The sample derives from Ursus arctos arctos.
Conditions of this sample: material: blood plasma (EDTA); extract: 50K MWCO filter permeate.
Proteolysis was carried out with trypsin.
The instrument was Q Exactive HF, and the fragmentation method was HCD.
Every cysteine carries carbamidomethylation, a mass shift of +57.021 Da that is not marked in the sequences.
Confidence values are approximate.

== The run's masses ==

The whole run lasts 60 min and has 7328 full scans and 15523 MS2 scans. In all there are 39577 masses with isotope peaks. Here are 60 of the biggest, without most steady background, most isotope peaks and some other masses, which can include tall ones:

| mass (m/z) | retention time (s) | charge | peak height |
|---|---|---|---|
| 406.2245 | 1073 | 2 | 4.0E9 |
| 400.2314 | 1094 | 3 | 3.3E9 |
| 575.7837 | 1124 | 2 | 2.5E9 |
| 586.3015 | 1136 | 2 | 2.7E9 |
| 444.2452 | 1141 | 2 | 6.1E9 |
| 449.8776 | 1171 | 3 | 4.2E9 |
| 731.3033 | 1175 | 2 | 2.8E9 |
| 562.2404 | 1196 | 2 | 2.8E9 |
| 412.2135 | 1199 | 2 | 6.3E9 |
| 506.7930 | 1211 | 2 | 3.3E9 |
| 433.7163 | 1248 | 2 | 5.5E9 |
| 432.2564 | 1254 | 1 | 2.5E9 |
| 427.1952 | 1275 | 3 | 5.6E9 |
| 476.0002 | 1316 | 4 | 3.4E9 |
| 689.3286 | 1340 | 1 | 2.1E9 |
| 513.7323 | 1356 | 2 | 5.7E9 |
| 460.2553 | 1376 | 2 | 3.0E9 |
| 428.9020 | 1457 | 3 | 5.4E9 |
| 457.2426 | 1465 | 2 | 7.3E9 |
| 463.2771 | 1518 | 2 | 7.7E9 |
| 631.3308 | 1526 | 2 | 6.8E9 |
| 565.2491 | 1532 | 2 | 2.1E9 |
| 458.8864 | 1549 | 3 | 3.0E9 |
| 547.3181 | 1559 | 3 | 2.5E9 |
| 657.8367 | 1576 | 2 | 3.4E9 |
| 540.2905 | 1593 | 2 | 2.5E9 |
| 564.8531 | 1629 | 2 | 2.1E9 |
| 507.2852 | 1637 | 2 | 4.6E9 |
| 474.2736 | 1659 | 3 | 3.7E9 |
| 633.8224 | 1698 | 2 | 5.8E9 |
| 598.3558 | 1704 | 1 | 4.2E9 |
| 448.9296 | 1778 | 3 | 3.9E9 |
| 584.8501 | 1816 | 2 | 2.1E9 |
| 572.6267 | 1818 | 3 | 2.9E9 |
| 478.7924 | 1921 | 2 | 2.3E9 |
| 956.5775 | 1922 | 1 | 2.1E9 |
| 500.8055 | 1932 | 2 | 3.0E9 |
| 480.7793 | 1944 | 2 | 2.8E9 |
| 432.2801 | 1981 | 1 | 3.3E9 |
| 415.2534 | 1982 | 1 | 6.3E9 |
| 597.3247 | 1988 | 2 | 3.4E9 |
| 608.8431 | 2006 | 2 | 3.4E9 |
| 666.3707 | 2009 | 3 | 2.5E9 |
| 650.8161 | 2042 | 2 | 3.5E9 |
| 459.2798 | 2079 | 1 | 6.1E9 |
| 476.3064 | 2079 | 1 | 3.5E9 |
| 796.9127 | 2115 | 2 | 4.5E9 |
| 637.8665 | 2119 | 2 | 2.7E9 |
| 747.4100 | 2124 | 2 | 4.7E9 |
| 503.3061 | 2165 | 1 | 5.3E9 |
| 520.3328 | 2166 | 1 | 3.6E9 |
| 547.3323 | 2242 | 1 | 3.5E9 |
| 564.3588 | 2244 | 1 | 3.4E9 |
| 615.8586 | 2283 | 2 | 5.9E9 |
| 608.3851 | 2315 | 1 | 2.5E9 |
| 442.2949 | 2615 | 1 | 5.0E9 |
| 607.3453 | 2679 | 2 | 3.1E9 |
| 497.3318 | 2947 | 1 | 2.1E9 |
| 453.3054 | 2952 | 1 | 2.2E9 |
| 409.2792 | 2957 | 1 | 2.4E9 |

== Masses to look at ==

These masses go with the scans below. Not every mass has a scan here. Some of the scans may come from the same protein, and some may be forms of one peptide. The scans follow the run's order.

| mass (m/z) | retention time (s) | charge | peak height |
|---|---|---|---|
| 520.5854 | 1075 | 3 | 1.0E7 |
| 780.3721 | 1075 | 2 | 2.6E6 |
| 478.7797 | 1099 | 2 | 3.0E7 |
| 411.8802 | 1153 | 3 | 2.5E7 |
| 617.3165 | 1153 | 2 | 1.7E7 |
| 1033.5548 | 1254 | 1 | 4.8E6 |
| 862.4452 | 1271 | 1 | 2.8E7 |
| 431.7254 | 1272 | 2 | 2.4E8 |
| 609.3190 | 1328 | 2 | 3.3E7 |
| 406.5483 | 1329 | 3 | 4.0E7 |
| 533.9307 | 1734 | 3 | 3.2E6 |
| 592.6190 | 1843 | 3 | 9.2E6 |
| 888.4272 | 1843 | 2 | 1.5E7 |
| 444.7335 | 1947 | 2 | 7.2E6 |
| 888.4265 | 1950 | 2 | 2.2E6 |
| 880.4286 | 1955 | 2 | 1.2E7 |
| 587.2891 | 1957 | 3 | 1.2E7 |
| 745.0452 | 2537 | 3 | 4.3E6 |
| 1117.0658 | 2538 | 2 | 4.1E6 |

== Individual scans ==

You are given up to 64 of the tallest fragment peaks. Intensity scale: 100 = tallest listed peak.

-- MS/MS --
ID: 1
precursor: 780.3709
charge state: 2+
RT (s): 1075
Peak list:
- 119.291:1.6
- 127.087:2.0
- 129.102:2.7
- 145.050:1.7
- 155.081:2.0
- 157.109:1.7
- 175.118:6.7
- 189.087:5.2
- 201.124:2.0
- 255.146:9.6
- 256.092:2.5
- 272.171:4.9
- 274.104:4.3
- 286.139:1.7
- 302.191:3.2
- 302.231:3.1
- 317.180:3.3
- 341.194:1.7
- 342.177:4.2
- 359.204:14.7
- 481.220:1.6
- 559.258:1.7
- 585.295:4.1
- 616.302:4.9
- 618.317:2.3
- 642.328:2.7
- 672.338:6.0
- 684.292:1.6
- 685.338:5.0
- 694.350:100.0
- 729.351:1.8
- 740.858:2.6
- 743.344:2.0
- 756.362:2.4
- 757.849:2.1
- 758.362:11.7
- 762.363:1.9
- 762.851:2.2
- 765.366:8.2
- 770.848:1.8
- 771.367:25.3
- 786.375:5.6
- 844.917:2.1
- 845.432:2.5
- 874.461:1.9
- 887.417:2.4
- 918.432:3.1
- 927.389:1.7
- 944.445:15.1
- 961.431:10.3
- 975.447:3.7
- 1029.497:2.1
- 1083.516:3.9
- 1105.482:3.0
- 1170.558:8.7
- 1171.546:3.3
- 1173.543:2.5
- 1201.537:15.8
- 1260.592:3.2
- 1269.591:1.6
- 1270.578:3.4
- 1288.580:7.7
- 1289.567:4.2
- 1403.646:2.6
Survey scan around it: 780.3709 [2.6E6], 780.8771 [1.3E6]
Top candidate: GDTVSRGTGSGPESPR
Estimated probability: 99%
From: Fibrinogen alpha chain (A0A452RFM8, Ursus americanus)
Ion assignments: 127.087 is int. GP-CO, 155.081 is int. GP, 157.109 is y1-H2O, 175.118 is y1, 201.124 is int. TV, 255.146 is y2-NH3, 256.092 is b3-H2O, 272.171 is y2, 274.104 is b3, 341.194 is y3-H2O, 342.177 is y3-NH3, 359.204 is y3, 585.295 is y5, 616.302 is b6, 642.328 is y6, 685.338 is y14-H2O²⁺, 694.350 is y14²⁺, 729.351 is y7, 743.344 is y15-NH3²⁺, 756.362 is b8-H2O, 771.367 is parent-H2O²⁺, 786.375 is y8, 887.417 is y9, 918.432 is b10, 944.445 is y10, 975.447 is b11, 1083.516 is y11-NH3, 1170.558 is y12-NH3, 1173.543 is a13, 1201.537 is b13, 1270.578 is b14-H2O, 1288.580 is b14

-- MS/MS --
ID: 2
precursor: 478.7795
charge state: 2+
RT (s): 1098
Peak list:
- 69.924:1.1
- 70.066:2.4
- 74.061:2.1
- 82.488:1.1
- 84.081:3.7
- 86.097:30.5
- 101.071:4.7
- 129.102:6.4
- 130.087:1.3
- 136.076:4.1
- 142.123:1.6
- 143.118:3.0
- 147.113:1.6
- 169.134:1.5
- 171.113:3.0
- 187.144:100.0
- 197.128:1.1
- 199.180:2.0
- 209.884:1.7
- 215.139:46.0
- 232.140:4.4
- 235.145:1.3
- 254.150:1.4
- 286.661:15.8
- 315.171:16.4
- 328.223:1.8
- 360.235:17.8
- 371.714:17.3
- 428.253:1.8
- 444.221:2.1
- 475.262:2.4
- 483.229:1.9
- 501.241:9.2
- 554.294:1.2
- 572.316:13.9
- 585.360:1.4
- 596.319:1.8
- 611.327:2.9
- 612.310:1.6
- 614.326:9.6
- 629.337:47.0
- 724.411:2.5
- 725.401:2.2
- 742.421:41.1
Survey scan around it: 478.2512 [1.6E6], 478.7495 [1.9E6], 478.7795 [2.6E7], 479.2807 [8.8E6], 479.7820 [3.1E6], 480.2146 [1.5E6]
Top candidate: TIIGPDGRK
Estimated probability: 99%
From: Fibrinogen alpha chain (A0A452RFM8, Ursus americanus)
Ion assignments: 70.066 is immonium P, 74.061 is a1, 84.081 is immonium K-NH3, 86.097 is immonium L/I, 129.102 is y1-H2O, 130.087 is y1-NH3, 143.118 is int. IG-CO, 147.113 is y1, 171.113 is int. IG, 187.144 is a2, 197.128 is b2-H2O, 215.139 is b2, 286.661 is y5²⁺, 315.171 is y6²⁺, 328.223 is b3, 360.235 is y3, 371.714 is y7²⁺, 428.253 is y8²⁺, 475.262 is y4, 572.316 is y5, 611.327 is y6-H2O, 612.310 is y6-NH3, 629.337 is y6, 724.411 is y7-H2O, 725.401 is y7-NH3, 742.421 is y7

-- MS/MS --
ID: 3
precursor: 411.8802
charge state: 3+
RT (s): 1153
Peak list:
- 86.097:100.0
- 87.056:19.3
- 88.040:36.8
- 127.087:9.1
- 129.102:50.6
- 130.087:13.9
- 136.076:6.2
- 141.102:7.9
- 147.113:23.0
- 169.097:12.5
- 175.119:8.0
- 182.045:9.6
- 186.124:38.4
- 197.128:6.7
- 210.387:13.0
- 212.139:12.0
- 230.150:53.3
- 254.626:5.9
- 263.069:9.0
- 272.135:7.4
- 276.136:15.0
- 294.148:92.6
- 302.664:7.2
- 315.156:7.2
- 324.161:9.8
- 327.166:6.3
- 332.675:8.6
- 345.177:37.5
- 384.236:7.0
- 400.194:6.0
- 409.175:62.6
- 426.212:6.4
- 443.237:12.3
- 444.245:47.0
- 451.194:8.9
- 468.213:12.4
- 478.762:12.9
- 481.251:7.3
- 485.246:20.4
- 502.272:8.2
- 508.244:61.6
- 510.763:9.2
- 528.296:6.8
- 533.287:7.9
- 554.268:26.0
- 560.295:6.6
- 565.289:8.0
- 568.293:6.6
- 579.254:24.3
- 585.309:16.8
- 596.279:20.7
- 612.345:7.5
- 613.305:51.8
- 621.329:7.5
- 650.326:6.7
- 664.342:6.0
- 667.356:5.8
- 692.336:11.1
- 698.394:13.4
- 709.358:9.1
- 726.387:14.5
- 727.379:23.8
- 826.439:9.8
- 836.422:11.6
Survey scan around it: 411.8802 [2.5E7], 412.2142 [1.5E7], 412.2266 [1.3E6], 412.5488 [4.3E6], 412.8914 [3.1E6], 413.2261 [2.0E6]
Top candidate: NVRDQLVDM(ox)K
Estimated probability: 99%
From: Fibrinogen alpha chain (A0A452RFM8, Ursus americanus)
Ion assignments: 86.097 is immonium L/I, 87.056 is a1, 88.040 is immonium D, 129.102 is y1-H2O, 130.087 is y1-NH3, 147.113 is y1, 186.124 is a2, 230.150 is y2-CH4SO, 254.626 is y4²⁺, 263.069 is int. DM(ox), 272.135 is int. RD, 276.136 is y2-H2O, 294.148 is y2, 345.177 is y3-CH4SO, 400.194 is int. RDQ, 409.175 is y3, 444.245 is y4-CH4SO, 478.762 is y8-CH4SO²⁺, 485.246 is b4, 508.244 is y4, 510.763 is y8²⁺, 528.296 is y9-CH4SO²⁺, 560.295 is y9²⁺, 585.309 is a5, 596.279 is b5-NH3, 613.305 is b5, 621.329 is y5, 698.394 is a6, 709.358 is b6-NH3, 726.387 is b6

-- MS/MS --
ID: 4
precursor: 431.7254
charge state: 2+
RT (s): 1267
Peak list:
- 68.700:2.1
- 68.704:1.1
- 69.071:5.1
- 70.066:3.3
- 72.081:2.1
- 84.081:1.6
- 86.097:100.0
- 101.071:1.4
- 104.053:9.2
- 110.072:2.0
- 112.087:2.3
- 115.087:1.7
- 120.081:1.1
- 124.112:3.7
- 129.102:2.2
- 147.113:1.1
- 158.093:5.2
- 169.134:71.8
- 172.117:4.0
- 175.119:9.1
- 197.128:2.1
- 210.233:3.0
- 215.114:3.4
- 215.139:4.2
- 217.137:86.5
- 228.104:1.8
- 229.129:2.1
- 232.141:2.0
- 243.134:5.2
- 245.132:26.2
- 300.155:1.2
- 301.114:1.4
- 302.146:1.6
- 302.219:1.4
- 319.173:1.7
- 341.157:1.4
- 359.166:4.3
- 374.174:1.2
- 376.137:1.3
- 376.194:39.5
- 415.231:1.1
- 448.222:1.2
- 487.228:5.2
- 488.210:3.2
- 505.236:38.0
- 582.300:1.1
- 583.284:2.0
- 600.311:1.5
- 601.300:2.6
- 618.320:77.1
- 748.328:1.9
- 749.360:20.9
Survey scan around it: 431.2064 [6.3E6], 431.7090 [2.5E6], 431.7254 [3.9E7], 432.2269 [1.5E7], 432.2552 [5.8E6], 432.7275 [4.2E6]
Top candidate: IMLEGSGR
Estimated probability: 99%
From: Fibrinogen alpha chain (A0A452RFM8, Ursus americanus)
Ion assignments: 86.097 is immonium L/I, 104.053 is immonium M, 112.087 is immonium R-NH3, 158.093 is y1-NH3, 175.119 is y1, 215.114 is y2-NH3, 215.139 is int. LE-CO, 217.137 is a2, 232.141 is y2, 243.134 is int. LE, 245.132 is b2, 300.155 is int. LEG, 302.146 is y3-NH3, 319.173 is y3, 359.166 is y4-NH3, 374.174 is int. MLE, 376.194 is y4, 487.228 is y5-H2O, 488.210 is y5-NH3, 505.236 is y5, 600.311 is y6-H2O, 618.320 is y6, 749.360 is y7

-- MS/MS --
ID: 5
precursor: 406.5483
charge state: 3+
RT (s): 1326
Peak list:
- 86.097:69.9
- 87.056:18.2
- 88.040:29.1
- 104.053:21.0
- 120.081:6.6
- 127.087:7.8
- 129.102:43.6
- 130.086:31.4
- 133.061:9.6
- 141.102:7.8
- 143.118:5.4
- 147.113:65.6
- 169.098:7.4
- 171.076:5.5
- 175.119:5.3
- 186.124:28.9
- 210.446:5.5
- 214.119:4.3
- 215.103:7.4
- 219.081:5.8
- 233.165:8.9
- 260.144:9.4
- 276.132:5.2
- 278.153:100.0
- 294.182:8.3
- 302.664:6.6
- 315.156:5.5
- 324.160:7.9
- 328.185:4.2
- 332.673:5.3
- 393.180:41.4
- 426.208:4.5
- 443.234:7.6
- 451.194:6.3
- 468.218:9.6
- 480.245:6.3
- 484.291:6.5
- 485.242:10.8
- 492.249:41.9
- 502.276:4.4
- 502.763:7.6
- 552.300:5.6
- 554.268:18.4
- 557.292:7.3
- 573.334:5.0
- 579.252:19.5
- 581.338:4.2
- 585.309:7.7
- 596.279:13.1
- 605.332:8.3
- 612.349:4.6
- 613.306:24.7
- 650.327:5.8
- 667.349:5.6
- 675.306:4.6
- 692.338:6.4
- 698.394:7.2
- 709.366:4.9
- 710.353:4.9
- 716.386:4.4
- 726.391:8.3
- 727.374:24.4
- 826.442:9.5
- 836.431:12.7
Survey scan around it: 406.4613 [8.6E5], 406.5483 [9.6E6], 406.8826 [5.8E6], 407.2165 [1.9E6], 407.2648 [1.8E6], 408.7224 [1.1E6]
Against scan 3, the neutral mass is about 16.00 Da lighter. The peaks in common include scan 3's b4, b5, b6 and y1. Moved by the same mass, divided by the ion's charge: that scan's y2 to 278.153, y3 to 393.180, y4 to 492.249, y5 to 605.332, y8²⁺ to 502.763.
Top candidate: NVRDQLVDMK
Estimated probability: 99%
From: Fibrinogen alpha chain (A0A452RFM8, Ursus americanus)
Ion assignments: 86.097 is immonium L/I, 87.056 is a1, 88.040 is immonium D, 104.053 is immonium M, 129.102 is y1-H2O, 130.086 is y1-NH3, 147.113 is y1, 186.124 is a2, 214.119 is b2, 215.103 is int. VD, 260.144 is y2-H2O, 278.153 is y2, 328.185 is int. LVD, 393.180 is y3, 468.218 is b4-NH3, 485.242 is b4, 492.249 is y4, 502.763 is y8²⁺, 552.300 is y9²⁺, 585.309 is a5, 596.279 is b5-NH3, 605.332 is y5, 613.306 is b5, 698.394 is a6, 709.366 is b6-NH3, 726.391 is b6

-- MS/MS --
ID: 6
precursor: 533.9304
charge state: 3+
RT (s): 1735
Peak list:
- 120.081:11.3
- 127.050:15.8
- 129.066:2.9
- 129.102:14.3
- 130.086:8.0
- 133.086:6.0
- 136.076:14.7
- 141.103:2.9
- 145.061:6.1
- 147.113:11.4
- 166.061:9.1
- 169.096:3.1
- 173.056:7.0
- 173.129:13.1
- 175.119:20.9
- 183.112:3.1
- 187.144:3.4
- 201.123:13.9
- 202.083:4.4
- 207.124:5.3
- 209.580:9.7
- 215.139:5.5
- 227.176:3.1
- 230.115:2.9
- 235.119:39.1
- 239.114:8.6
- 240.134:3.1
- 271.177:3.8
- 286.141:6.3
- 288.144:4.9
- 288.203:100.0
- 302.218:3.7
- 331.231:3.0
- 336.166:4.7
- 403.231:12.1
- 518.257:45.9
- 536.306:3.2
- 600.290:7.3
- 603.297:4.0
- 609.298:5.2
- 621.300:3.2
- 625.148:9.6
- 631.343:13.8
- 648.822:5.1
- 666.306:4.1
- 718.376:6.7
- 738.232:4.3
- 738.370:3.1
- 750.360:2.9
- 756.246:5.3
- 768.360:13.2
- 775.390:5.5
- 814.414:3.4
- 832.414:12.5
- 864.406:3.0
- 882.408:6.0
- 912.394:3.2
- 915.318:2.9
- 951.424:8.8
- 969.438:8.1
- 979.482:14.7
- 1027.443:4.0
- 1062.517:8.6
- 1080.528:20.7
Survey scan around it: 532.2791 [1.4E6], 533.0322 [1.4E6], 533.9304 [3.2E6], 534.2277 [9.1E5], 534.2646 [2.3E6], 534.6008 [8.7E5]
Top candidate: GDLPHTFGGSLDDIR
Estimated probability: 99%
From: Fibrinogen alpha chain (A0A452RFM8, Ursus americanus)
Ion assignments: 120.081 is immonium F, 145.061 is a2, 173.056 is b2, 173.129 is int. SL-CO, 175.119 is y1, 183.112 is int. SL-H2O, 201.123 is int. SL, 202.083 is int. GGS, 207.124 is int. PH-CO, 235.119 is int. PH, 239.114 is int. HT, 271.177 is y2-NH3, 286.141 is b3, 288.203 is y2, 336.166 is int. PHT, 403.231 is y3, 518.257 is y4, 600.290 is y11-H2O²⁺, 603.297 is b6-H2O, 609.298 is y11²⁺, 621.300 is b6, 631.343 is y5, 648.822 is y12-H2O²⁺, 718.376 is y6, 750.360 is b7-H2O, 768.360 is b7, 775.390 is y7, 814.414 is y8-H2O, 832.414 is y8, 864.406 is b9-H2O, 882.408 is b9, 951.424 is b10-H2O, 969.438 is b10, 979.482 is y9, 1062.517 is y10-H2O, 1080.528 is y10

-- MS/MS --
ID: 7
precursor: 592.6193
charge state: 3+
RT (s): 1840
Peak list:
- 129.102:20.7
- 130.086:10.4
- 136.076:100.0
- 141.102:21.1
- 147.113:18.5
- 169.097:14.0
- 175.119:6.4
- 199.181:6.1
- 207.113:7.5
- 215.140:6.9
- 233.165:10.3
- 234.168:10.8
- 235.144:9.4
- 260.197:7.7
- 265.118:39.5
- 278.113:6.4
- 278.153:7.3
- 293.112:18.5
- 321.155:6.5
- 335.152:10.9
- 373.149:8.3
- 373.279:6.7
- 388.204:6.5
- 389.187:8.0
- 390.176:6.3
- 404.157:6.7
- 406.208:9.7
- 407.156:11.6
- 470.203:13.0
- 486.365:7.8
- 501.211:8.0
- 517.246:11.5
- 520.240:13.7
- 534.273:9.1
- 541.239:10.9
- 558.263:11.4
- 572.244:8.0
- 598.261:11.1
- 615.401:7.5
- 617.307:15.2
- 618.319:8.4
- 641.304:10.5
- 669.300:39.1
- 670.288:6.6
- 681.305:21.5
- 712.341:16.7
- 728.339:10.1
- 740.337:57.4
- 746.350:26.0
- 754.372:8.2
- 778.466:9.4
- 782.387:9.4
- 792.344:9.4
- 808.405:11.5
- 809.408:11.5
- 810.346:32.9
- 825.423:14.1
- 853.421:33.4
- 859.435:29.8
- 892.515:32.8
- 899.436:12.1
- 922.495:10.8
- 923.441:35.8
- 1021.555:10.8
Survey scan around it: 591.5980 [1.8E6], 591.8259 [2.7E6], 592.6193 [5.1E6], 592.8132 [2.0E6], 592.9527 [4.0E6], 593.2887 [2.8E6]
Top candidate: APPGW(diox)QALLEM(ox)QQMK
Estimated probability: 85%
From: Fibrinogen alpha chain (A0A452RFM8, Ursus americanus)
Ion assignments: 129.102 is y1-H2O, 130.086 is y1-NH3, 141.102 is a2, 147.113 is y1, 169.097 is b2, 278.153 is y2, 373.149 is int. PGW(diox), 388.204 is y3-H2O, 389.187 is y3-NH3, 404.157 is int. GW(diox)Q, 406.208 is y3, 470.203 is int. PPGW(diox), 501.211 is int. PGW(diox)Q, 517.246 is y4-NH3, 534.273 is y4, 541.239 is b5, 572.244 is int. PGW(diox)QA, 598.261 is int. PPGW(diox)Q, 617.307 is y5-CH4SO, 618.319 is y10²⁺, 641.304 is a6, 669.300 is b6, 681.305 is y5, 712.341 is a7, 740.337 is b7, 746.350 is y6-CH4SO, 792.344 is y6-H2O, 810.346 is y6, 825.423 is a8, 853.421 is b8, 859.435 is y7-CH4SO, 923.441 is y7

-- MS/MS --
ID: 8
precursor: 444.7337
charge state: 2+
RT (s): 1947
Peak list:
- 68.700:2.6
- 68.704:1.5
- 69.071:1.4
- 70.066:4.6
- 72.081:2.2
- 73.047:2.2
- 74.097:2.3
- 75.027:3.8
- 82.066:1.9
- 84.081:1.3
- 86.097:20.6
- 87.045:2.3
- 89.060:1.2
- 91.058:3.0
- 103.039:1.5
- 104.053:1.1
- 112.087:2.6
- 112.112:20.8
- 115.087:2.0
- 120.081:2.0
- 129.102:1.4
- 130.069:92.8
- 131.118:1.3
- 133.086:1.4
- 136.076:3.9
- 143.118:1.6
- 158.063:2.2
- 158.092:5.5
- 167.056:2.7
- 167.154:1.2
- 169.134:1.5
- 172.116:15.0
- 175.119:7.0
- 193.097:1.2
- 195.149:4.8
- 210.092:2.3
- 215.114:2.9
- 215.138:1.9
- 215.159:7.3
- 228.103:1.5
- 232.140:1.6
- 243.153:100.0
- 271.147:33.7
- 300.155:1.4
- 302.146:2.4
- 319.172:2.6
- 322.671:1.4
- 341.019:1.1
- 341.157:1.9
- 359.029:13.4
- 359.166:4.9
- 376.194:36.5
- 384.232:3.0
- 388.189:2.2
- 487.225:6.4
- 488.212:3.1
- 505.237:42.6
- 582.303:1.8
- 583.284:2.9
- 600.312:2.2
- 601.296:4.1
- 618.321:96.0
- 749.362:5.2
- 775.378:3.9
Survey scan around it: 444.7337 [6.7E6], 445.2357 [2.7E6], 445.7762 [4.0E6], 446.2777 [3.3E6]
Compared with scan 4, this peptide measures about 26.02 Da heavier. Shared peaks include that scan's y1, y2, y3, y4, y5, y6 and y7. Moved by the same mass: that scan's b2 to 271.147.
Top candidate: (+26)-IMLEGSGR
Estimated probability: 85%
From: Fibrinogen alpha chain (A0A452RFM8, Ursus americanus)
Ion assignments: 86.097 is immonium L/I, 104.053 is immonium M, 112.087 is immonium R-NH3, 112.112 is a1, 158.092 is y1-NH3, 175.119 is y1, 215.114 is y2-NH3, 232.140 is y2, 243.153 is a2, 271.147 is b2, 300.155 is int. LEG, 302.146 is y3-NH3, 319.172 is y3, 359.166 is y4-NH3, 376.194 is y4, 384.232 is b3, 487.225 is y5-H2O, 488.212 is y5-NH3, 505.237 is y5, 600.312 is y6-H2O, 601.296 is y6-NH3, 618.321 is y6, 749.362 is y7

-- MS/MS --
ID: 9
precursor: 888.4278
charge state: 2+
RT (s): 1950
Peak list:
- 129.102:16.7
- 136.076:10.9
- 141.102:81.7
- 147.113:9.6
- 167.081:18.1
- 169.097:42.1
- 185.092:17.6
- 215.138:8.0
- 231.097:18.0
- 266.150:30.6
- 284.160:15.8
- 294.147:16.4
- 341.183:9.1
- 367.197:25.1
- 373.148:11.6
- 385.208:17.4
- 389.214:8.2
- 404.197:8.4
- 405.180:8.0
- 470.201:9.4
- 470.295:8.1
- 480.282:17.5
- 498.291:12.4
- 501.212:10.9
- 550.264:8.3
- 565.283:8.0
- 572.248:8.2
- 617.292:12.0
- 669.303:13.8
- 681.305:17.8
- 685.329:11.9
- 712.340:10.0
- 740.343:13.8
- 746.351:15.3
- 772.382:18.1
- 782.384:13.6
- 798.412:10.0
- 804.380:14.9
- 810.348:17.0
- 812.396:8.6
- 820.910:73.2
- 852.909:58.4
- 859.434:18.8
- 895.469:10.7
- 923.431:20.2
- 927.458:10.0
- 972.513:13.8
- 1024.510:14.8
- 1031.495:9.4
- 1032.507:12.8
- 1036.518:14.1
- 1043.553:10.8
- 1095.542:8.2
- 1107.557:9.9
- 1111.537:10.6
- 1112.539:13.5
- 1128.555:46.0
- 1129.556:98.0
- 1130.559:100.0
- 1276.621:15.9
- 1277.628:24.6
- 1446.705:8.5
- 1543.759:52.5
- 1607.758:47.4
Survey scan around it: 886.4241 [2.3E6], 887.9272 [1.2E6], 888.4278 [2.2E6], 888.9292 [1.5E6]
Same neutral mass as scan 7, at another charge, but 2 min later. A modification may sit on another residue here, which would move the fragments between the two sites. The peaks in common include that scan's b2, b6, b7, y1, y5, y6 and y7.
Top candidate: APPGW(diox)QALLEMQQM(ox)K
Estimated probability: 85%
From: Fibrinogen alpha chain (A0A452RFM8, Ursus americanus)
Ion assignments: 129.102 is y1-H2O, 141.102 is a2, 147.113 is y1, 169.097 is b2, 266.150 is b3, 294.147 is y2, 373.148 is int. PGW(diox), 404.197 is y3-H2O, 405.180 is y3-NH3, 470.201 is int. PPGW(diox), 501.212 is int. PGW(diox)Q, 550.264 is y4, 572.248 is int. PGW(diox)QA, 669.303 is b6, 681.305 is y5, 685.329 is int. PGW(diox)QAL, 712.340 is a7, 740.343 is b7, 746.351 is y6-CH4SO, 772.382 is y13-CH4SO²⁺, 804.380 is y13²⁺, 810.348 is y6, 820.910 is y14-CH4SO²⁺, 852.909 is y14²⁺, 859.434 is y7-CH4SO, 923.431 is y7, 972.513 is y8-CH4SO, 1036.518 is y8, 1043.553 is y9-CH4SO, 1095.542 is b10, 1107.557 is y9, 1446.705 is y12-CH4SO, 1543.759 is y13-CH4SO, 1607.758 is y13

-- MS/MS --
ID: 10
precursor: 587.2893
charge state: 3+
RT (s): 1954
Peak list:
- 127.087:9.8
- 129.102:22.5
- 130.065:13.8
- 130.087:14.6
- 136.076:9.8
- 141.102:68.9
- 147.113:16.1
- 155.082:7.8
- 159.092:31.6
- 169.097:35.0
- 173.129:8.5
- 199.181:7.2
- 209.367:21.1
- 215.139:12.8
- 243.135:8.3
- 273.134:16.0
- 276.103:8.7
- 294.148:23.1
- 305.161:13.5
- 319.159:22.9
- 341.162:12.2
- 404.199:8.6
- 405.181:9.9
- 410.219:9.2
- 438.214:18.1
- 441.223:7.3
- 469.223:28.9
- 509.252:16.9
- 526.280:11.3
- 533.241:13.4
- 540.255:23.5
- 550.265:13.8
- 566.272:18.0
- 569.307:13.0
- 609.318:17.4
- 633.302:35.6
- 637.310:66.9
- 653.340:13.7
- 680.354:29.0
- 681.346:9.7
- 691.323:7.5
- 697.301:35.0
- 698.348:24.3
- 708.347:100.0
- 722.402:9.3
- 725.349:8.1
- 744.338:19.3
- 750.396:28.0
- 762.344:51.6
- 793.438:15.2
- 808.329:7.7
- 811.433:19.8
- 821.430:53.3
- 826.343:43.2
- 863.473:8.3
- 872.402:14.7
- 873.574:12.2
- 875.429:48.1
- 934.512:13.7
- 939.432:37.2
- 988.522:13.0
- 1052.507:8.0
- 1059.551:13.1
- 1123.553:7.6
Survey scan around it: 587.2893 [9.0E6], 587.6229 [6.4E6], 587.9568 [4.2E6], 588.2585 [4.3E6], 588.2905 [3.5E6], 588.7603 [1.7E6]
Compared with scan 9, the neutral mass is about 15.99 Da lighter. The peaks in common include that scan's b2, y1, y2 and y4.
Top candidate: APPGWQALLEM(ox)QQM(ox)K
Estimated probability: 99%
From: Fibrinogen alpha chain (A0A452RFM8, Ursus americanus)
Ion assignments: 127.087 is int. PG-CO, 129.102 is y1-H2O, 130.087 is y1-NH3, 141.102 is a2, 147.113 is y1, 155.082 is int. PG, 159.092 is immonium W, 169.097 is b2, 215.139 is int. LE-CO, 243.135 is int. LE, 276.103 is int. M(ox)Q, 294.148 is y2, 305.161 is b4-H2O, 341.162 is int. PGW, 404.199 is y3-H2O, 405.181 is y3-NH3, 438.214 is int. PPGW, 469.223 is int. PGWQ, 509.252 is b5, 533.241 is y4-NH3, 540.255 is int. PGWQA, 550.265 is y4, 566.272 is int. PPGWQ, 609.318 is a6, 633.302 is y5-CH4SO, 637.310 is b6, 653.340 is int. PGWQAL, 680.354 is a7, 691.323 is b7-NH3, 697.301 is y5, 708.347 is b7, 762.344 is y6-CH4SO, 793.438 is a8, 808.329 is y6-H2O, 821.430 is b8, 826.343 is y6, 875.429 is y7-CH4SO, 934.512 is b9, 939.432 is y7, 1052.507 is y8, 1059.551 is y9-CH4SO, 1123.553 is y9

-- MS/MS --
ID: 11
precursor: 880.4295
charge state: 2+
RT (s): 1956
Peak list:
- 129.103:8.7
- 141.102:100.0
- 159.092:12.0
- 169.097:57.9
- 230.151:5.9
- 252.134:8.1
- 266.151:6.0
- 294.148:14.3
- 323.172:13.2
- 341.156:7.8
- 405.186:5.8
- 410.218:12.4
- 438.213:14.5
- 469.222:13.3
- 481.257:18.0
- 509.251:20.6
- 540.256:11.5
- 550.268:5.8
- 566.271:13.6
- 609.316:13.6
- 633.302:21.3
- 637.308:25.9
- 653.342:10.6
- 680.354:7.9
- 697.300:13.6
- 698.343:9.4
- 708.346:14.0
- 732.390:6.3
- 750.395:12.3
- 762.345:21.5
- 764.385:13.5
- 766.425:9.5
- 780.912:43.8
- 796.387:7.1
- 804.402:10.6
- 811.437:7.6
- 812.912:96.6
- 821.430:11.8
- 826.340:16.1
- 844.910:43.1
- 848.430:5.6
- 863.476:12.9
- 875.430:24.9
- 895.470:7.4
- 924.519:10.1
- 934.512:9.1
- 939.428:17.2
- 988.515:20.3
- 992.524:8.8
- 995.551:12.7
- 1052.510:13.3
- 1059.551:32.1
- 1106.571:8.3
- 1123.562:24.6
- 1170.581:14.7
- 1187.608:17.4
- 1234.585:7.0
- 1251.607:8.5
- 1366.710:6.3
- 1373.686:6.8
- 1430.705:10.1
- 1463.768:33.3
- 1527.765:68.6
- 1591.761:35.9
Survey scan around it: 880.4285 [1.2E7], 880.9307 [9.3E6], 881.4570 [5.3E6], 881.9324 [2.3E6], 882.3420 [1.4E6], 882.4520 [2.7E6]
Same neutral mass as scan 10, at another charge and at about the same time. Shared peaks include that scan's b8, b9, y2, y4, y5, y6, y7 and y8.
Top candidate: APPGWQALLEM(ox)QQM(ox)K
Estimated probability: 99%
From: Fibrinogen alpha chain (A0A452RFM8, Ursus americanus)
Ion assignments: 129.103 is y1-H2O, 141.102 is a2, 159.092 is immonium W, 169.097 is b2, 230.151 is y2-CH4SO, 252.134 is int. PPG, 266.151 is b3, 294.148 is y2, 323.172 is b4, 438.213 is int. PPGW, 469.222 is int. PGWQ, 481.257 is a5, 509.251 is b5, 540.256 is int. PGWQA, 550.268 is y4, 566.271 is int. PPGWQ, 609.316 is a6, 633.302 is y5-CH4SO, 637.308 is b6, 653.342 is int. PGWQAL, 680.354 is a7, 697.300 is y5, 708.346 is b7, 762.345 is y6-CH4SO, 764.385 is y13-CH4SO²⁺, 796.387 is y13²⁺, 804.402 is b8-NH3, 812.912 is y14-CH4SO²⁺, 821.430 is b8, 826.340 is y6, 844.910 is y14²⁺, 848.430 is parent-CH4SO²⁺, 875.430 is y7-CH4SO, 934.512 is b9, 939.428 is y7, 988.515 is y8-CH4SO, 1052.510 is y8, 1059.551 is y9-CH4SO, 1187.608 is y10-CH4SO, 1234.585 is y10-NH3, 1251.607 is y10, 1373.686 is y11-CH4SO, 1430.705 is y12-CH4SO, 1527.765 is y13-CH4SO, 1591.761 is y13

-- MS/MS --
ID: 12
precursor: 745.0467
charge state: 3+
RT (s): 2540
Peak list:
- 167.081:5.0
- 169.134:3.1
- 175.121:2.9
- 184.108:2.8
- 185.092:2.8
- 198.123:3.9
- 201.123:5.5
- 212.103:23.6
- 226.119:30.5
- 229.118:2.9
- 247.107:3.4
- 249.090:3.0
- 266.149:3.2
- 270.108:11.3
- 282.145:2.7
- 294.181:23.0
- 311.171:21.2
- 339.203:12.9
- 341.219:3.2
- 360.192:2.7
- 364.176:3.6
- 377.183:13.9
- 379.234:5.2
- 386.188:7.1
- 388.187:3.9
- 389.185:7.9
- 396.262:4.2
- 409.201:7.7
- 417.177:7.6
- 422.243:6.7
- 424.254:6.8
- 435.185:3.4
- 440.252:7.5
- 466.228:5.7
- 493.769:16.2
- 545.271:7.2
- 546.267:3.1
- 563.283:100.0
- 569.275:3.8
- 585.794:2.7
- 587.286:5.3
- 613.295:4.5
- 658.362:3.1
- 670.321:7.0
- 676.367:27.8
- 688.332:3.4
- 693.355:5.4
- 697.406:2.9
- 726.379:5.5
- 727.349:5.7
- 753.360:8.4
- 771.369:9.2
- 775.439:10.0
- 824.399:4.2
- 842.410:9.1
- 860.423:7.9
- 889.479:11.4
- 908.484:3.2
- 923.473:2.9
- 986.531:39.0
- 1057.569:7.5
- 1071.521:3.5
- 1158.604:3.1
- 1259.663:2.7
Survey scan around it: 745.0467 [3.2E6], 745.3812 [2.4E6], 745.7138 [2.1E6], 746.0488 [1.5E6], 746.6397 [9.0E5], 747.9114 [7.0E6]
Top candidate: (pyro)-QYLPQLTM(ox)TTAPNVLPGDFK
Estimated probability: 99%
From: Fibrinogen alpha chain (A0A452RFM8, Ursus americanus)
Ion assignments: 184.108 is int. PN-CO, 198.123 is int. PQ-CO, 212.103 is int. PN, 226.119 is int. PQ, 247.107 is a2, 249.090 is int. TM(ox), 270.108 is int. PGD, 282.145 is y5²⁺, 294.181 is y2, 311.171 is int. PNV, 339.203 is int. LPQ, 360.192 is a3, 388.187 is b3, 417.177 is int. PGDF, 424.254 is int. PNVL, 440.252 is int. PQLT, 466.228 is y4, 493.769 is y9²⁺, 545.271 is y5-H2O, 563.283 is y5, 587.286 is int. PQLTM(ox), 613.295 is b5, 658.362 is y6-H2O, 676.367 is y6, 688.332 is int. PQLTM(ox)T, 726.379 is b6, 775.439 is y7, 889.479 is y8, 923.473 is y17²⁺, 986.531 is y9, 1057.569 is y10, 1259.663 is y12

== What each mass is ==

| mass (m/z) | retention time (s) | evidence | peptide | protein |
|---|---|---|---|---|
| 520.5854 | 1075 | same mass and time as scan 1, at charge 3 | GDTVSRGTGSGPESPR | Fibrinogen alpha chain (A0A452RFM8) |
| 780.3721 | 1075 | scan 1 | GDTVSRGTGSGPESPR | Fibrinogen alpha chain (A0A452RFM8) |
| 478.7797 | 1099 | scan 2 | TIIGPDGRK | Fibrinogen alpha chain (A0A452RFM8) |
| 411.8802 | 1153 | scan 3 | NVRDQLVDM(ox)K | Fibrinogen alpha chain (A0A452RFM8) |
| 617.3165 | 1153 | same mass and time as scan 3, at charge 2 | NVRDQLVDM(ox)K | Fibrinogen alpha chain (A0A452RFM8) |
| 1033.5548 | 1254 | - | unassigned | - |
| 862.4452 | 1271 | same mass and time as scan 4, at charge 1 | IMLEGSGR | Fibrinogen alpha chain (A0A452RFM8) |
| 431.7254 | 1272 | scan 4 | IMLEGSGR | Fibrinogen alpha chain (A0A452RFM8) |
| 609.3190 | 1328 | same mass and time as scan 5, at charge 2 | NVRDQLVDMK | Fibrinogen alpha chain (A0A452RFM8) |
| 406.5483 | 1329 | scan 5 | NVRDQLVDMK | Fibrinogen alpha chain (A0A452RFM8) |
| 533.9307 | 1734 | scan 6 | GDLPHTFGGSLDDIR | Fibrinogen alpha chain (A0A452RFM8) |
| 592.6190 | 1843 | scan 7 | APPGW(diox)QALLEM(ox)QQMK | Fibrinogen alpha chain (A0A452RFM8) |
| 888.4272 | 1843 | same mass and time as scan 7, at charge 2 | APPGW(diox)QALLEM(ox)QQMK | Fibrinogen alpha chain (A0A452RFM8) |
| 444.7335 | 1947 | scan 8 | (+26)-IMLEGSGR | Fibrinogen alpha chain (A0A452RFM8) |
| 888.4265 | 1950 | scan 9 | APPGW(diox)QALLEMQQM(ox)K | Fibrinogen alpha chain (A0A452RFM8) |
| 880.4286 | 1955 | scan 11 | APPGWQALLEM(ox)QQM(ox)K | Fibrinogen alpha chain (A0A452RFM8) |
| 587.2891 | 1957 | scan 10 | APPGWQALLEM(ox)QQM(ox)K | Fibrinogen alpha chain (A0A452RFM8) |
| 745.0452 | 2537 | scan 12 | (pyro)-QYLPQLTM(ox)TTAPNVLPGDFK | Fibrinogen alpha chain (A0A452RFM8) |
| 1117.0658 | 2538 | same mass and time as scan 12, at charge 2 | (pyro)-QYLPQLTM(ox)TTAPNVLPGDFK | Fibrinogen alpha chain (A0A452RFM8) |

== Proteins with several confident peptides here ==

- Scans 1, 2, 3, 4, 5, 6, 7, 8, 9, 10, 11 and 12: 7 peptides of Fibrinogen alpha chain (A0A452RFM8, Ursus americanus). These scans cover residues 158-167, 219-238, 244-266, 272-287, 668-676 and 692-706 of its 1064 residues.